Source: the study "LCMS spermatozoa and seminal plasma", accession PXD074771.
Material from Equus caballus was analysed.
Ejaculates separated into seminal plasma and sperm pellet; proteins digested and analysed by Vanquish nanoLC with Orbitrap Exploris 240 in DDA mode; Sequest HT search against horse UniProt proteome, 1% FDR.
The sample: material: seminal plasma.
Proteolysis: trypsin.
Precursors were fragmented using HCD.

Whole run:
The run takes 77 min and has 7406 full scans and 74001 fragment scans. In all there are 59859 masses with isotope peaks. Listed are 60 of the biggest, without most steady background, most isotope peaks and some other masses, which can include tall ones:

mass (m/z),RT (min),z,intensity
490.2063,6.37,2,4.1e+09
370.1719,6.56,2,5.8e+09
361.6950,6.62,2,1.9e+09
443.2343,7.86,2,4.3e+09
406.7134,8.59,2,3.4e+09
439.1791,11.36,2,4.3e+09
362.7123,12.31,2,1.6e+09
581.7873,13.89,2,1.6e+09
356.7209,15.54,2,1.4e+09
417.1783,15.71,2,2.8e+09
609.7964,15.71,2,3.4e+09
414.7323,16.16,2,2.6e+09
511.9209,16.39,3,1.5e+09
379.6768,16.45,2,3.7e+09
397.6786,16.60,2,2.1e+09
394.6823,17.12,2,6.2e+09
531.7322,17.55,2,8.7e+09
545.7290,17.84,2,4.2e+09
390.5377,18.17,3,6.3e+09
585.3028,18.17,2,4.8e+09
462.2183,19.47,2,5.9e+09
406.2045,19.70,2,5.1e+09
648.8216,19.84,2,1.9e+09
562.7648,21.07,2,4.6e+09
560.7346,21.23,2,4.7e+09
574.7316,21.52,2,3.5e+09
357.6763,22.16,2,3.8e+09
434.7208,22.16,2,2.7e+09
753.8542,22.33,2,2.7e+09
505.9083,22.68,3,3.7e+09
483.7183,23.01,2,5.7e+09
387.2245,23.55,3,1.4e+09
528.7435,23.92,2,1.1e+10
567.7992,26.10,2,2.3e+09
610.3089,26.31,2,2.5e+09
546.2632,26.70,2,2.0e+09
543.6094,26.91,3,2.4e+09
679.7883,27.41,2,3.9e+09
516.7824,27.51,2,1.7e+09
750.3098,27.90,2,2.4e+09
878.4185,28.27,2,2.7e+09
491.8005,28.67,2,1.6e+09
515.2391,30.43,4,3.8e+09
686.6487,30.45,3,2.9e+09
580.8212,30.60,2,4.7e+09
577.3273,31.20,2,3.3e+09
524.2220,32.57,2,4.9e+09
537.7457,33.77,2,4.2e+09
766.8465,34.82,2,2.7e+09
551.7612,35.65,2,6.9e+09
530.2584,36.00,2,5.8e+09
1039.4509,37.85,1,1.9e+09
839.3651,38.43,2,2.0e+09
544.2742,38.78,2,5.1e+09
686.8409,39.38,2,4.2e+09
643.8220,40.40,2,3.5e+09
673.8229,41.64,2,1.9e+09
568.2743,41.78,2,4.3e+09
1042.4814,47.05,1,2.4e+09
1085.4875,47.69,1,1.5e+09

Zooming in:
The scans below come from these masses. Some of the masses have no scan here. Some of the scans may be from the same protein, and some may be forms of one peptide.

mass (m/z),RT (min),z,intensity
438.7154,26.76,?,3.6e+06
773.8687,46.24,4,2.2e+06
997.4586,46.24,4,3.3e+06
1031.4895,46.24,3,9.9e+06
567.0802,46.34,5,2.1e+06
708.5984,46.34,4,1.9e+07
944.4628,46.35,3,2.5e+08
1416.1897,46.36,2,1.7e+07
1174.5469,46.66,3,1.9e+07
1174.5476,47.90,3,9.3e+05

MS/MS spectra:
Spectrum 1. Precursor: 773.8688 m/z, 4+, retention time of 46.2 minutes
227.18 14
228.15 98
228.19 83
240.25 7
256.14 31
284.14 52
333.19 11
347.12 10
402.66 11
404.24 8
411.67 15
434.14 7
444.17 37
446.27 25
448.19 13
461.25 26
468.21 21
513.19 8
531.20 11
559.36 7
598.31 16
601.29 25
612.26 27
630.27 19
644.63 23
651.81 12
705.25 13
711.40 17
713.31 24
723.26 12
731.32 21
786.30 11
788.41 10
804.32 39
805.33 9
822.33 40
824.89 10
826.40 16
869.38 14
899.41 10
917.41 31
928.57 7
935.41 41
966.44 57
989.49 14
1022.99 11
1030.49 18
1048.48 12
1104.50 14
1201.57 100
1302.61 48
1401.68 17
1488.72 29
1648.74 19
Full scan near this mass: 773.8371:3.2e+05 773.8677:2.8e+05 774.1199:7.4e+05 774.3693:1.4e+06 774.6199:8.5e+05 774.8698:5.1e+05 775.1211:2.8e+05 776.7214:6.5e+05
First choice: TC[+57.0215]TTDGSVLLIPWC[+57.0215]SVTPDYDLHGAWK 0.99
From: Fibronectin type-II domain-containing protein (LOC100070087, A0A3Q2HNU3)
Ions assigned: [(227.18, "LL internal"), (256.14, "PW-CO internal"), (284.14, "PW internal"), (333.19, "y(2)"), (347.12, "WC[+57.0215] internal"), (404.24, "y(3)"), (444.17, "PWC[+57.0215] internal"), (448.19, "C[+57.0215]SVT internal"), (461.25, "y(4)"), (531.20, "PWC[+57.0215]S internal"), (598.31, "y(5)"), (601.29, "y(10) 2+"), (630.27, "PWC[+57.0215]SV internal"), (644.63, "y(16) 3+"), (651.81, "y(11) 2+"), (705.25, "b(7)-H2O"), (711.40, "y(6)"), (723.26, "b(7)"), (731.32, "PWC[+57.0215]SVT internal"), (804.32, "b(8)-H2O"), (822.33, "b(8)"), (824.89, "y(14) 2+"), (917.41, "b(9)-H2O"), (935.41, "b(9)"), (966.44, "y(16) 2+"), (989.49, "y(8)"), (1022.99, "y(17) 2+"), (1030.49, "b(10)-H2O"), (1048.48, "b(10)"), (1104.50, "y(9)"), (1201.57, "y(10)"), (1302.61, "y(11)"), (1401.68, "y(12)"), (1488.72, "y(13)"), (1648.74, "y(14)")]

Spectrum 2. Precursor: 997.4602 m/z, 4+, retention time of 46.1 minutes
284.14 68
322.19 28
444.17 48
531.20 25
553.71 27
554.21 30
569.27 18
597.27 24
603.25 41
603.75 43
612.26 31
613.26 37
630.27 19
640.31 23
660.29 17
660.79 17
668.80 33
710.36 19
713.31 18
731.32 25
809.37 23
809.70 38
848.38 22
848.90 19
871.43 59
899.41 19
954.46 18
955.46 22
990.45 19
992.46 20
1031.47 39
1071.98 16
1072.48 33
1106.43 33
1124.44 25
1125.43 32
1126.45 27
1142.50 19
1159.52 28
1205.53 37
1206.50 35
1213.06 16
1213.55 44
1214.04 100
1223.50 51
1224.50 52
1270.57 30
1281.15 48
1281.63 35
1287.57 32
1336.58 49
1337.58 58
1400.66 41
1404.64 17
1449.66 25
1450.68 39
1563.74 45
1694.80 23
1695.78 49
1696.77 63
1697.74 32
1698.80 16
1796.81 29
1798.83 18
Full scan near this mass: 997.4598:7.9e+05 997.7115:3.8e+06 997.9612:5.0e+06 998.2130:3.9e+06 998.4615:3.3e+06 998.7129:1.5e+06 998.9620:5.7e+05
First choice: TYHTC[+57.0215]TTDGSVLLIPWC[+57.0215]SVTPDYDLHGAWK[+57.0215]YC[+57.0215]I 0.40
From: Fibronectin type-II domain-containing protein (LOC100070087, A0A3Q2HNU3), if the peptide is right
Ions assigned: [(444.17, "PWC[+57.0215] internal"), (553.71, "b(10)-H2O 2+"), (554.21, "b(10)-H2O 2+ M+1"), (603.25, "b(11)-H2O 2+"), (612.26, "b(11) 2+"), (630.27, "PWC[+57.0215]SV internal"), (640.31, "y(4)"), (668.80, "b(12) 2+"), (731.32, "PWC[+57.0215]SVT internal"), (809.37, "y(5)-NH3"), (954.46, "y(7)"), (1106.43, "b(10)-H2O"), (1124.44, "b(10)"), (1213.06, "y(19) 2+"), (1223.50, "b(11)"), (1224.50, "b(11) M+1"), (1336.58, "b(12)"), (1337.58, "b(12) M+1"), (1449.66, "b(13)"), (1694.80, "y(13)")]

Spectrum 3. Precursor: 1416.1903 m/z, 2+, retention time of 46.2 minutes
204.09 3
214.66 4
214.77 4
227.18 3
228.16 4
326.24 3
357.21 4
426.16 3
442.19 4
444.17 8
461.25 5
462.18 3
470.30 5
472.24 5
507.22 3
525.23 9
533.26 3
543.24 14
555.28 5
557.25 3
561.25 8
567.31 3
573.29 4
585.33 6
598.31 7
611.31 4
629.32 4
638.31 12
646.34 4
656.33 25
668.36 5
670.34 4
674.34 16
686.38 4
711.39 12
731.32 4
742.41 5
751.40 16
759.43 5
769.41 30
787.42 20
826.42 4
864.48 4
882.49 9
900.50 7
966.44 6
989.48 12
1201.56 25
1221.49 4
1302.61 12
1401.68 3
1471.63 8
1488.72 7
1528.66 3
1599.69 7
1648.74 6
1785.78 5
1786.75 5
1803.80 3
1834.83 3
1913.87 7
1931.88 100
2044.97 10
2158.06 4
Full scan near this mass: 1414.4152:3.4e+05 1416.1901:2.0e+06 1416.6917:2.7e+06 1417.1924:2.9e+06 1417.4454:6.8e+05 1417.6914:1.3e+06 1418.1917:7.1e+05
Against scan 1, the neutral mass is about 261.08 Da lighter. The peaks in common include that scan's y(6), y(8), y(10), y(11), y(12), y(13), y(14) and y(16) 2+. Moved by the same mass: that scan's b(7) to 462.18 (b(5) here), b(8) to 561.25 (b(6) here), b(9) to 674.34 (b(7) here), b(10) to 787.42 (b(8) here).
First choice: TTDGSVLLIPWC[+57.0215]SVTPDYDLHGAWK 0.99
From: Fibronectin type-II domain-containing protein (LOC100070087, A0A3Q2HNU3)
Ions assigned: [(227.18, "LL internal"), (326.24, "VLL internal"), (357.21, "GSVL internal"), (444.17, "b(5)-H2O"), (461.25, "y(4)"), (462.18, "b(5)"), (533.26, "a(6)"), (543.24, "b(6)-H2O"), (557.25, "IPWC[+57.0215] internal"), (561.25, "b(6)"), (598.31, "y(5)"), (646.34, "a(7)"), (656.33, "b(7)-H2O"), (674.34, "b(7)"), (711.39, "y(6)"), (731.32, "PWC[+57.0215]SVT internal"), (759.43, "a(8)"), (769.41, "b(8)-H2O"), (787.42, "b(8)"), (826.42, "y(7)"), (882.49, "b(9)-H2O"), (900.50, "b(9)"), (966.44, "y(16) 2+"), (989.48, "y(8)"), (1201.56, "y(10)"), (1302.61, "y(11)"), (1401.68, "y(12)"), (1488.72, "y(13)"), (1648.74, "y(14)"), (1834.83, "y(15)"), (1913.87, "y(16)-H2O"), (1931.88, "y(16)"), (2044.97, "y(17)"), (2158.06, "y(18)")]

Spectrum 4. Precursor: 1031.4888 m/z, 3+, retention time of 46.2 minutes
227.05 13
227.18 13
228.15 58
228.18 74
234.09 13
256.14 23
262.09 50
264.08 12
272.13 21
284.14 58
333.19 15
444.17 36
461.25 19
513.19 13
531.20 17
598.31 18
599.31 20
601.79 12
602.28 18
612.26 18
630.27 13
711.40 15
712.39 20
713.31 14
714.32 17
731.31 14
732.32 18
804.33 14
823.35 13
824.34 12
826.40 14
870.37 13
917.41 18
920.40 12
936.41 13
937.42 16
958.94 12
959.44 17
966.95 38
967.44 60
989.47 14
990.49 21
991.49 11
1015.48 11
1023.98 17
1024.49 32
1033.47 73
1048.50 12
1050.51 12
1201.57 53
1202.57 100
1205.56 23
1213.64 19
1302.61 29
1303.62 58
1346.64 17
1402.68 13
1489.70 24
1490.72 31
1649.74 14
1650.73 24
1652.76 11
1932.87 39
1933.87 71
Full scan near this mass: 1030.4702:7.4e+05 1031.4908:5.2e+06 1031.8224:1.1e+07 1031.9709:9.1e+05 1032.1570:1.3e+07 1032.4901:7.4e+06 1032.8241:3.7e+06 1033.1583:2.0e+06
Same neutral mass as scan 1, in a different charge state and at about the same time. Shared peaks include scan 1's b(10), y(2), y(4), y(5), y(6), y(10) and y(11).
First choice: TC[+57.0215]TTDGSVLLIPWC[+57.0215]SVTPDYDLHGAWK 0.90
From: Fibronectin type-II domain-containing protein (LOC100070087, A0A3Q2HNU3)
Ions assigned: [(234.09, "a(2)"), (262.09, "b(2)"), (333.19, "y(2)"), (461.25, "y(4)"), (598.31, "y(5)"), (711.40, "y(6)"), (804.33, "b(8)-H2O"), (917.41, "b(9)-H2O"), (1048.50, "b(10)"), (1201.57, "y(10)"), (1302.61, "y(11)")]

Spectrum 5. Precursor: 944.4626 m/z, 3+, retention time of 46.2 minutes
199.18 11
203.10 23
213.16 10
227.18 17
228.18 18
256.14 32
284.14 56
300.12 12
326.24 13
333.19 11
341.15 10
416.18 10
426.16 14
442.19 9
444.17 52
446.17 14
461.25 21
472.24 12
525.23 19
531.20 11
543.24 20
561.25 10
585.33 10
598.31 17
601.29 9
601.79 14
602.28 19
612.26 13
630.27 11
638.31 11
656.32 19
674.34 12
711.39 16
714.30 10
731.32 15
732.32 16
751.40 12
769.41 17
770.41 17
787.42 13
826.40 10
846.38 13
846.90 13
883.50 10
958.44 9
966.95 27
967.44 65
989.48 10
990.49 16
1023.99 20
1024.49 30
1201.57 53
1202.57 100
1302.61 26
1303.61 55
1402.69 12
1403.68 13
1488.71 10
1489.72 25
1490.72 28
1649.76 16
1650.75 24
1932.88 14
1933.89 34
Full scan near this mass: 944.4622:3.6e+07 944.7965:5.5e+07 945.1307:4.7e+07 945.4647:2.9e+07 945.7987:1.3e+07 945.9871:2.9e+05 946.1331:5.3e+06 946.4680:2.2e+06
The same neutral mass as scan 3, in a different charge state and at about the same time. Shared peaks include scan 3's b(8), y(4), y(5), y(6), y(8), y(10), y(11) and y(13).
First choice: TTDGSVLLIPWC[+57.0215]SVTPDYDLHGAWK 0.99
From: Fibronectin type-II domain-containing protein (LOC100070087, A0A3Q2HNU3)
Ions assigned: [(203.10, "b(2)"), (300.12, "b(3)-H2O"), (326.24, "VLL internal"), (333.19, "y(2)"), (444.17, "b(5)-H2O"), (461.25, "y(4)"), (543.24, "b(6)-H2O"), (561.25, "b(6)"), (598.31, "y(5)"), (601.29, "y(10) 2+"), (630.27, "PWC[+57.0215]SV internal"), (656.32, "b(7)-H2O"), (674.34, "b(7)"), (711.39, "y(6)"), (731.32, "PWC[+57.0215]SVT internal"), (769.41, "b(8)-H2O"), (787.42, "b(8)"), (989.48, "y(8)"), (1201.57, "y(10)"), (1302.61, "y(11)"), (1488.71, "y(13)")]

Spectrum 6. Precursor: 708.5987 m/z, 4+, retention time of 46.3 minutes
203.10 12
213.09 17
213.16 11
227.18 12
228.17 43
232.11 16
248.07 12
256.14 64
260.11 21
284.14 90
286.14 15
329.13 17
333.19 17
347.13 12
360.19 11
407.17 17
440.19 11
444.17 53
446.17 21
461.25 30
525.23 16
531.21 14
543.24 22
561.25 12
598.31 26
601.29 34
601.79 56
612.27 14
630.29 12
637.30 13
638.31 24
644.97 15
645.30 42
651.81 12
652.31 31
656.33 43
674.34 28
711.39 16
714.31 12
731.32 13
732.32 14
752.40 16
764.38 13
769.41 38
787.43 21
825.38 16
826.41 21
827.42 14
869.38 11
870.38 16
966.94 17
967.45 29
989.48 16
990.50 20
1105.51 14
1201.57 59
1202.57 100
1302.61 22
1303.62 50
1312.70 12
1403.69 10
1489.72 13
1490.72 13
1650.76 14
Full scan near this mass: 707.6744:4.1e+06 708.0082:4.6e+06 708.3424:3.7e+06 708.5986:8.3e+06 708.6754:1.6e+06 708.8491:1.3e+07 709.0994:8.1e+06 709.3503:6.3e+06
The same neutral mass as scan 5, at another charge and at about the same time. The peaks in common include that scan's y(2), y(4), y(5), y(6), y(8), y(10), y(10) 2+ and y(11).
First choice: TTDGSVLLIPWC[+57.0215]SVTPDYDLHGAWK 0.99
From: Fibronectin type-II domain-containing protein (LOC100070087, A0A3Q2HNU3)
Ions assigned: [(203.10, "b(2)"), (333.19, "y(2)"), (444.17, "b(5)-H2O"), (461.25, "y(4)"), (531.21, "PWC[+57.0215]S internal"), (543.24, "b(6)-H2O"), (561.25, "b(6)"), (598.31, "y(5)"), (601.29, "y(10) 2+"), (651.81, "y(11) 2+"), (656.33, "b(7)-H2O"), (674.34, "b(7)"), (711.39, "y(6)"), (769.41, "b(8)-H2O"), (787.43, "b(8)"), (989.48, "y(8)"), (1201.57, "y(10)"), (1302.61, "y(11)")]

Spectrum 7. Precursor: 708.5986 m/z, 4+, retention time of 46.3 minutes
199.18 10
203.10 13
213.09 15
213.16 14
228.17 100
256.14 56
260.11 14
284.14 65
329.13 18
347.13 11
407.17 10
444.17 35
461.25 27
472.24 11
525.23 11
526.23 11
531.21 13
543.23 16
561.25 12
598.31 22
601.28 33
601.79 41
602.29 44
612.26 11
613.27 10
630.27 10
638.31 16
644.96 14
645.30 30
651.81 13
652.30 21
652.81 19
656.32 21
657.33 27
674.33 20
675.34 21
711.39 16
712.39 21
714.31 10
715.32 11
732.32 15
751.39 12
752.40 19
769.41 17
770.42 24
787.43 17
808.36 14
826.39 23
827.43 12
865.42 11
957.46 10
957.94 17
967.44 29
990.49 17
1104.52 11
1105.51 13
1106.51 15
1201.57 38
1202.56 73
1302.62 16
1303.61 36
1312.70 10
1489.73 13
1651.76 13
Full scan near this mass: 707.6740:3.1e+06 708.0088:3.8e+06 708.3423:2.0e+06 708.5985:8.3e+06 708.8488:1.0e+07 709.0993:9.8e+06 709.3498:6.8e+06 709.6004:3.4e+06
The same precursor as scan 6 and at about the same time. Shared peaks include that scan's b(8), y(4), y(5), y(6), y(10), y(10) 2+, y(11) and y(11) 2+.
First choice: TTDGSVLLIPWC[+57.0215]SVTPDYDLHGAWK 0.90
From: Fibronectin type-II domain-containing protein (LOC100070087, A0A3Q2HNU3)
Ions assigned: [(203.10, "b(2)"), (444.17, "b(5)-H2O"), (461.25, "y(4)"), (531.21, "PWC[+57.0215]S internal"), (543.23, "b(6)-H2O"), (561.25, "b(6)"), (598.31, "y(5)"), (601.28, "y(10) 2+"), (601.79, "y(10) 2+ M+1"), (602.29, "y(10) 2+ M+2"), (630.27, "PWC[+57.0215]SV internal"), (651.81, "y(11) 2+"), (656.32, "b(7)-H2O"), (674.33, "b(7)"), (711.39, "y(6)"), (769.41, "b(8)-H2O"), (787.43, "b(8)"), (957.94, "y(16)-NH3 2+"), (1104.52, "y(9)"), (1105.51, "y(9) M+1"), (1106.51, "y(9) M+2"), (1201.57, "y(10)"), (1302.62, "y(11)")]

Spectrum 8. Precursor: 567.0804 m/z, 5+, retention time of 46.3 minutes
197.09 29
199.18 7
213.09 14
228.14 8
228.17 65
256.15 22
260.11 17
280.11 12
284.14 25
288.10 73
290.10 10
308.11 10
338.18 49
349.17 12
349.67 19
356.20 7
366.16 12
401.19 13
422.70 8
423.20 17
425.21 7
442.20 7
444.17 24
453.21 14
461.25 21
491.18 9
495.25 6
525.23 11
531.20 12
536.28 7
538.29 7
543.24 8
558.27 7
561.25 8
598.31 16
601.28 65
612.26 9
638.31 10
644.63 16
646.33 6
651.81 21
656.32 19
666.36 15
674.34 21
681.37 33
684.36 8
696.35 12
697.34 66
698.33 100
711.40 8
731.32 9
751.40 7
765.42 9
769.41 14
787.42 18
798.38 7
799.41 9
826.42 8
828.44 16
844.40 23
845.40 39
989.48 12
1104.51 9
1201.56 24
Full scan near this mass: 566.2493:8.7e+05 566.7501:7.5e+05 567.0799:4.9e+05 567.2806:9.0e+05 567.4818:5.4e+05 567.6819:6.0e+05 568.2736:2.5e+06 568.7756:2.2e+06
The same neutral mass as scan 6, at another charge and at about the same time. The peaks in common include scan 6's b(8), y(4), y(5), y(6), y(8), y(10), y(10) 2+ and y(11) 2+.
First choice: TTDGSVLLIPWC[+57.0215]SVTPDYDLHGAWK 0.99
From: Fibronectin type-II domain-containing protein (LOC100070087, A0A3Q2HNU3)
Ions assigned: [(356.20, "y(6) 2+"), (401.19, "y(10) 3+"), (444.17, "b(5)-H2O"), (461.25, "y(4)"), (491.18, "PDYD internal"), (495.25, "y(8) 2+"), (531.20, "PWC[+57.0215]S internal"), (543.24, "b(6)-H2O"), (561.25, "b(6)"), (598.31, "y(5)"), (601.28, "y(10) 2+"), (644.63, "y(16) 3+"), (651.81, "y(11) 2+"), (656.32, "b(7)-H2O"), (674.34, "b(7)"), (711.40, "y(6)"), (731.32, "PWC[+57.0215]SVT internal"), (769.41, "b(8)-H2O"), (787.42, "b(8)"), (826.42, "y(7)"), (989.48, "y(8)"), (1104.51, "y(9)"), (1201.56, "y(10)")]

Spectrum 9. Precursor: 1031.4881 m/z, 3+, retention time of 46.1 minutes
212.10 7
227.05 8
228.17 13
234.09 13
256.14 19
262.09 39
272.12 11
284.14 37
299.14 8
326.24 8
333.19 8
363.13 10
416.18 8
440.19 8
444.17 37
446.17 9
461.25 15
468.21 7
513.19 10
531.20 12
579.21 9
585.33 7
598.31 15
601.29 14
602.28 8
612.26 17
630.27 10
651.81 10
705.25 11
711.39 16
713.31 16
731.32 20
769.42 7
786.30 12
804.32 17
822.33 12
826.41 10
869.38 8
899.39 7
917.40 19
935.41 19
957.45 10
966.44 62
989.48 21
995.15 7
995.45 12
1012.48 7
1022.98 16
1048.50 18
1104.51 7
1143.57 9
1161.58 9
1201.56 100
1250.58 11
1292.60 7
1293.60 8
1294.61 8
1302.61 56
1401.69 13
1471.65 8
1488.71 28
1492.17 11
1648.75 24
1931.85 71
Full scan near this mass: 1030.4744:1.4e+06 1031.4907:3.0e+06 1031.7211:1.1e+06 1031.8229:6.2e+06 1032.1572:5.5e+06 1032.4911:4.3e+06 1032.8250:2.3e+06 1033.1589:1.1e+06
Same precursor as scan 4 and at about the same time. The peaks in common include that scan's b(2), b(10), y(2), y(4), y(5), y(6), y(10) and y(11).
First choice: TC[+57.0215]TTDGSVLLIPWC[+57.0215]SVTPDYDLHGAWK 0.99
From: Fibronectin type-II domain-containing protein (LOC100070087, A0A3Q2HNU3)
Ions assigned: [(234.09, "a(2)"), (256.14, "PW-CO internal"), (262.09, "b(2)"), (284.14, "PW internal"), (326.24, "VLL internal"), (333.19, "y(2)"), (363.13, "b(3)"), (444.17, "PWC[+57.0215] internal"), (446.17, "b(4)-H2O"), (461.25, "y(4)"), (531.20, "PWC[+57.0215]S internal"), (579.21, "b(5)"), (598.31, "y(5)"), (601.29, "y(10) 2+"), (630.27, "PWC[+57.0215]SV internal"), (651.81, "y(11) 2+"), (705.25, "b(7)-H2O"), (711.39, "y(6)"), (731.32, "PWC[+57.0215]SVT internal"), (804.32, "b(8)-H2O"), (822.33, "b(8)"), (917.40, "b(9)-H2O"), (935.41, "b(9)"), (966.44, "y(16) 2+"), (989.48, "y(8)"), (1022.98, "y(17) 2+"), (1048.50, "b(10)"), (1104.51, "y(9)"), (1143.57, "b(11)-H2O"), (1161.58, "b(11)"), (1201.56, "y(10)"), (1302.61, "y(11)"), (1401.69, "y(12)"), (1488.71, "y(13)"), (1648.75, "y(14)")]

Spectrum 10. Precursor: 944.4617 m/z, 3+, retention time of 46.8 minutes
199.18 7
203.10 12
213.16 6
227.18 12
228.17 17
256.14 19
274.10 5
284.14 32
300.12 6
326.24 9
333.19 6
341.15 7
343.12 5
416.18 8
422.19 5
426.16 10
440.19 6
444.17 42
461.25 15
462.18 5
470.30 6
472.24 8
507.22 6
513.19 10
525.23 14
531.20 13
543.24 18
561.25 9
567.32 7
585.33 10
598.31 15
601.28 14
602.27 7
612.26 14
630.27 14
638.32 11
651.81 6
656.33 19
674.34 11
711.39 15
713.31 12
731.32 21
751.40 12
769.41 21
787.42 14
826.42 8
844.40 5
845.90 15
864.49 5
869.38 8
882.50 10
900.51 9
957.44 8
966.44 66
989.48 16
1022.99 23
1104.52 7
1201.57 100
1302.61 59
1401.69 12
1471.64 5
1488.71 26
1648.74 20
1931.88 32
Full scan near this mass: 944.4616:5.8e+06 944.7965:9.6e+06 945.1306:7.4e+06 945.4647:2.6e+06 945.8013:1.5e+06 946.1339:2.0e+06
The same neutral mass as scan 7, in a different charge state and at about the same time. The peaks in common include scan 7's y(4), y(5), y(6), y(9), y(10), y(10) 2+, y(11) and y(11) 2+.
First choice: TTDGSVLLIPWC[+57.0215]SVTPDYDLHGAWK 0.99
From: Fibronectin type-II domain-containing protein (LOC100070087, A0A3Q2HNU3)
Ions assigned: [(199.18, "LL-CO internal"), (203.10, "b(2)"), (213.16, "VL internal"), (227.18, "LL internal"), (256.14, "PW-CO internal"), (274.10, "TDG internal"), (284.14, "PW internal"), (300.12, "b(3)-H2O"), (326.24, "VLL internal"), (333.19, "y(2)"), (444.17, "b(5)-H2O"), (461.25, "y(4)"), (462.18, "b(5)"), (531.20, "PWC[+57.0215]S internal"), (543.24, "b(6)-H2O"), (561.25, "b(6)"), (598.31, "y(5)"), (601.28, "y(10) 2+"), (630.27, "PWC[+57.0215]SV internal"), (651.81, "y(11) 2+"), (656.33, "b(7)-H2O"), (674.34, "b(7)"), (711.39, "y(6)"), (731.32, "PWC[+57.0215]SVT internal"), (769.41, "b(8)-H2O"), (787.42, "b(8)"), (826.42, "y(7)"), (882.50, "b(9)-H2O"), (957.44, "y(16)-H2O 2+"), (966.44, "y(16) 2+"), (989.48, "y(8)"), (1022.99, "y(17) 2+"), (1104.52, "y(9)"), (1201.57, "y(10)"), (1302.61, "y(11)"), (1401.69, "y(12)"), (1488.71, "y(13)"), (1648.74, "y(14)"), (1931.88, "y(16)")]

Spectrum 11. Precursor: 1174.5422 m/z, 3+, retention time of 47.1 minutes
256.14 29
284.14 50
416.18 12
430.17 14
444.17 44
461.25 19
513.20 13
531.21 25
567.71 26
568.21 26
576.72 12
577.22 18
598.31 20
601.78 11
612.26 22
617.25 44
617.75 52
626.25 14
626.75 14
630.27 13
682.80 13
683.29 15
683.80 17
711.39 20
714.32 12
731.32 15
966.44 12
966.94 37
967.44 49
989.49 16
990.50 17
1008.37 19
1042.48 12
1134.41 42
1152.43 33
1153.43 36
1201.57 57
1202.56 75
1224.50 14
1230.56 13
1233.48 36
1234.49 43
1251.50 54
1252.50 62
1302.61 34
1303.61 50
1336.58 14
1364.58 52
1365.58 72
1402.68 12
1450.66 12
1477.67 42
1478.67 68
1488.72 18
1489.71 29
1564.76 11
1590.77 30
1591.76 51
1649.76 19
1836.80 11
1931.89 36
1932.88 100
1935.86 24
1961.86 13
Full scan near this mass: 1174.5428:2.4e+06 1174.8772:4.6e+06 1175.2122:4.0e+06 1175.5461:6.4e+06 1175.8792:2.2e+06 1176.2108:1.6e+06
First choice: [+27.9949]-TYHTC[+57.0215]TTDGSVLLIPWC[+57.0215]SVTPDYDLHGAWK 0.15; else T[+27.9949]YHTC[+57.0215]TTDGSVLLIPWC[+57.0215]SVTPDYDLHGAWK 0.15
The doubt is over which residue is modified.
From: Fibronectin type-II domain-containing protein (LOC100070087, A0A3Q2HNU3), if the peptide is right
Ions assigned, assuming the first: [(430.17, "b(3)"), (444.17, "PWC[+57.0215] internal"), (461.25, "y(4)"), (531.21, "PWC[+57.0215]S internal"), (567.71, "b(10)-H2O 2+"), (568.21, "b(10)-H2O 2+ M+1"), (576.72, "b(10) 2+"), (598.31, "y(5)"), (617.25, "b(11)-H2O 2+"), (617.75, "b(11)-H2O 2+ M+1"), (626.25, "b(11) 2+"), (626.75, "b(11) 2+ M+1"), (630.27, "PWC[+57.0215]SV internal"), (682.80, "b(12) 2+"), (683.29, "b(12) 2+ M+1"), (683.80, "b(12) 2+ M+2"), (711.39, "y(6)"), (731.32, "PWC[+57.0215]SVT internal"), (966.44, "y(16) 2+"), (989.49, "y(8)"), (990.50, "y(8) M+1"), (1008.37, "b(8)"), (1134.41, "b(10)-H2O"), (1152.43, "b(10)"), (1153.43, "b(10) M+1"), (1201.57, "y(10)"), (1202.56, "y(10) M+1"), (1233.48, "b(11)-H2O"), (1234.49, "b(11)-H2O M+1"), (1251.50, "b(11)"), (1252.50, "b(11) M+1"), (1302.61, "y(11)"), (1303.61, "y(11) M+1"), (1336.58, "a(12)"), (1364.58, "b(12)"), (1365.58, "b(12) M+1"), (1477.67, "b(13)"), (1478.67, "b(13) M+1"), (1488.72, "y(13)"), (1489.71, "y(13) M+1"), (1590.77, "b(14)"), (1591.76, "b(14) M+1"), (1931.89, "y(16)")]

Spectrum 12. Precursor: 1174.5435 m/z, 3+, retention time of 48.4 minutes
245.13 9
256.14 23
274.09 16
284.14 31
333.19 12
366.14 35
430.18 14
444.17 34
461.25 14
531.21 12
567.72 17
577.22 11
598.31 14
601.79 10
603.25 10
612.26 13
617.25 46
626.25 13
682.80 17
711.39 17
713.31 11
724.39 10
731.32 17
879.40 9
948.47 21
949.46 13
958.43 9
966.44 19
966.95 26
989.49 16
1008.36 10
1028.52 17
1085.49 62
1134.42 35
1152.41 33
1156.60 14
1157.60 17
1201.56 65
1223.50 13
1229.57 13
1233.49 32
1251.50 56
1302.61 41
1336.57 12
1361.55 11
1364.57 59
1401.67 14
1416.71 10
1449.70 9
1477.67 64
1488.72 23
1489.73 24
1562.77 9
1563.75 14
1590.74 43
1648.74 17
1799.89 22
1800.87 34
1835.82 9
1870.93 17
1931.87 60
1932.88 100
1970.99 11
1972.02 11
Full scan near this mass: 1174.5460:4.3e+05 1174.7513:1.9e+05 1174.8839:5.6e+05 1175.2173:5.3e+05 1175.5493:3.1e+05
First choice: T[+27.9949]YHTC[+57.0215]TTDGSVLLIPWC[+57.0215]SVTPDYDLHGAWK 0.45; else [+27.9949]-TYHTC[+57.0215]TTDGSVLLIPWC[+57.0215]SVTPDYDLHGAWK 0.20
The doubt is over which residue is modified.
From: Fibronectin type-II domain-containing protein (LOC100070087, A0A3Q2HNU3), if the peptide is right
Ions assigned, assuming the first: [(256.14, "PW-CO internal"), (284.14, "PW internal"), (333.19, "y(2)"), (430.18, "b(3)"), (444.17, "PWC[+57.0215] internal"), (461.25, "y(4)"), (567.72, "b(10)-H2O 2+"), (598.31, "y(5)"), (617.25, "b(11)-H2O 2+"), (626.25, "b(11) 2+"), (682.80, "b(12) 2+"), (711.39, "y(6)"), (731.32, "PWC[+57.0215]SVT internal"), (966.44, "y(16) 2+"), (966.95, "y(16) 2+ M+1"), (989.49, "y(8)"), (1008.36, "b(8)"), (1134.42, "b(10)-H2O"), (1152.41, "b(10)"), (1201.56, "y(10)"), (1223.50, "a(11)"), (1233.49, "b(11)-H2O"), (1251.50, "b(11)"), (1302.61, "y(11)"), (1364.57, "b(12)"), (1401.67, "y(12)"), (1477.67, "b(13)"), (1488.72, "y(13)"), (1489.73, "y(13) M+1"), (1590.74, "b(14)"), (1648.74, "y(14)"), (1931.87, "y(16)"), (1932.88, "y(16) M+1")]

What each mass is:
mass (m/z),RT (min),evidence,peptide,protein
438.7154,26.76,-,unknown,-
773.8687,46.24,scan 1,TC[+57.0215]TTDGSVLLIPWC[+57.0215]SVTPDYDLHGAWK,Fibronectin type-II domain-containing protein (A0A3Q2HNU3)
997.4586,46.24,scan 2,TYHTC[+57.0215]TTDGSVLLIPWC[+57.0215]SVTPDYDLHGAWK[+57.0215]YC[+57.0215]I (only a guess),"Fibronectin type-II domain-containing protein (A0A3Q2HNU3), if the peptide is right"
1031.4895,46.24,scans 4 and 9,TC[+57.0215]TTDGSVLLIPWC[+57.0215]SVTPDYDLHGAWK,Fibronectin type-II domain-containing protein (A0A3Q2HNU3)
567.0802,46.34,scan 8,TTDGSVLLIPWC[+57.0215]SVTPDYDLHGAWK,Fibronectin type-II domain-containing protein (A0A3Q2HNU3)
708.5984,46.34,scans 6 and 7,TTDGSVLLIPWC[+57.0215]SVTPDYDLHGAWK,Fibronectin type-II domain-containing protein (A0A3Q2HNU3)
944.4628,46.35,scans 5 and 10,TTDGSVLLIPWC[+57.0215]SVTPDYDLHGAWK,Fibronectin type-II domain-containing protein (A0A3Q2HNU3)
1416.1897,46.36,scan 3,TTDGSVLLIPWC[+57.0215]SVTPDYDLHGAWK,Fibronectin type-II domain-containing protein (A0A3Q2HNU3)
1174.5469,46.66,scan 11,[+27.9949]-TYHTC[+57.0215]TTDGSVLLIPWC[+57.0215]SVTPDYDLHGAWK (only a guess),"Fibronectin type-II domain-containing protein (A0A3Q2HNU3), if the peptide is right"
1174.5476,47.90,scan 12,T[+27.9949]YHTC[+57.0215]TTDGSVLLIPWC[+57.0215]SVTPDYDLHGAWK (only a guess),"Fibronectin type-II domain-containing protein (A0A3Q2HNU3), if the peptide is right"

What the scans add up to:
- Scans 1, 3, 4, 5, 6, 7, 8, 9 and 10: 2 peptides of Fibronectin type-II domain-containing protein (LOC100070087, A0A3Q2HNU3). These scans cover residues 102-128 of its 131 residues. Scans 2, 11 and 12 may belong here too.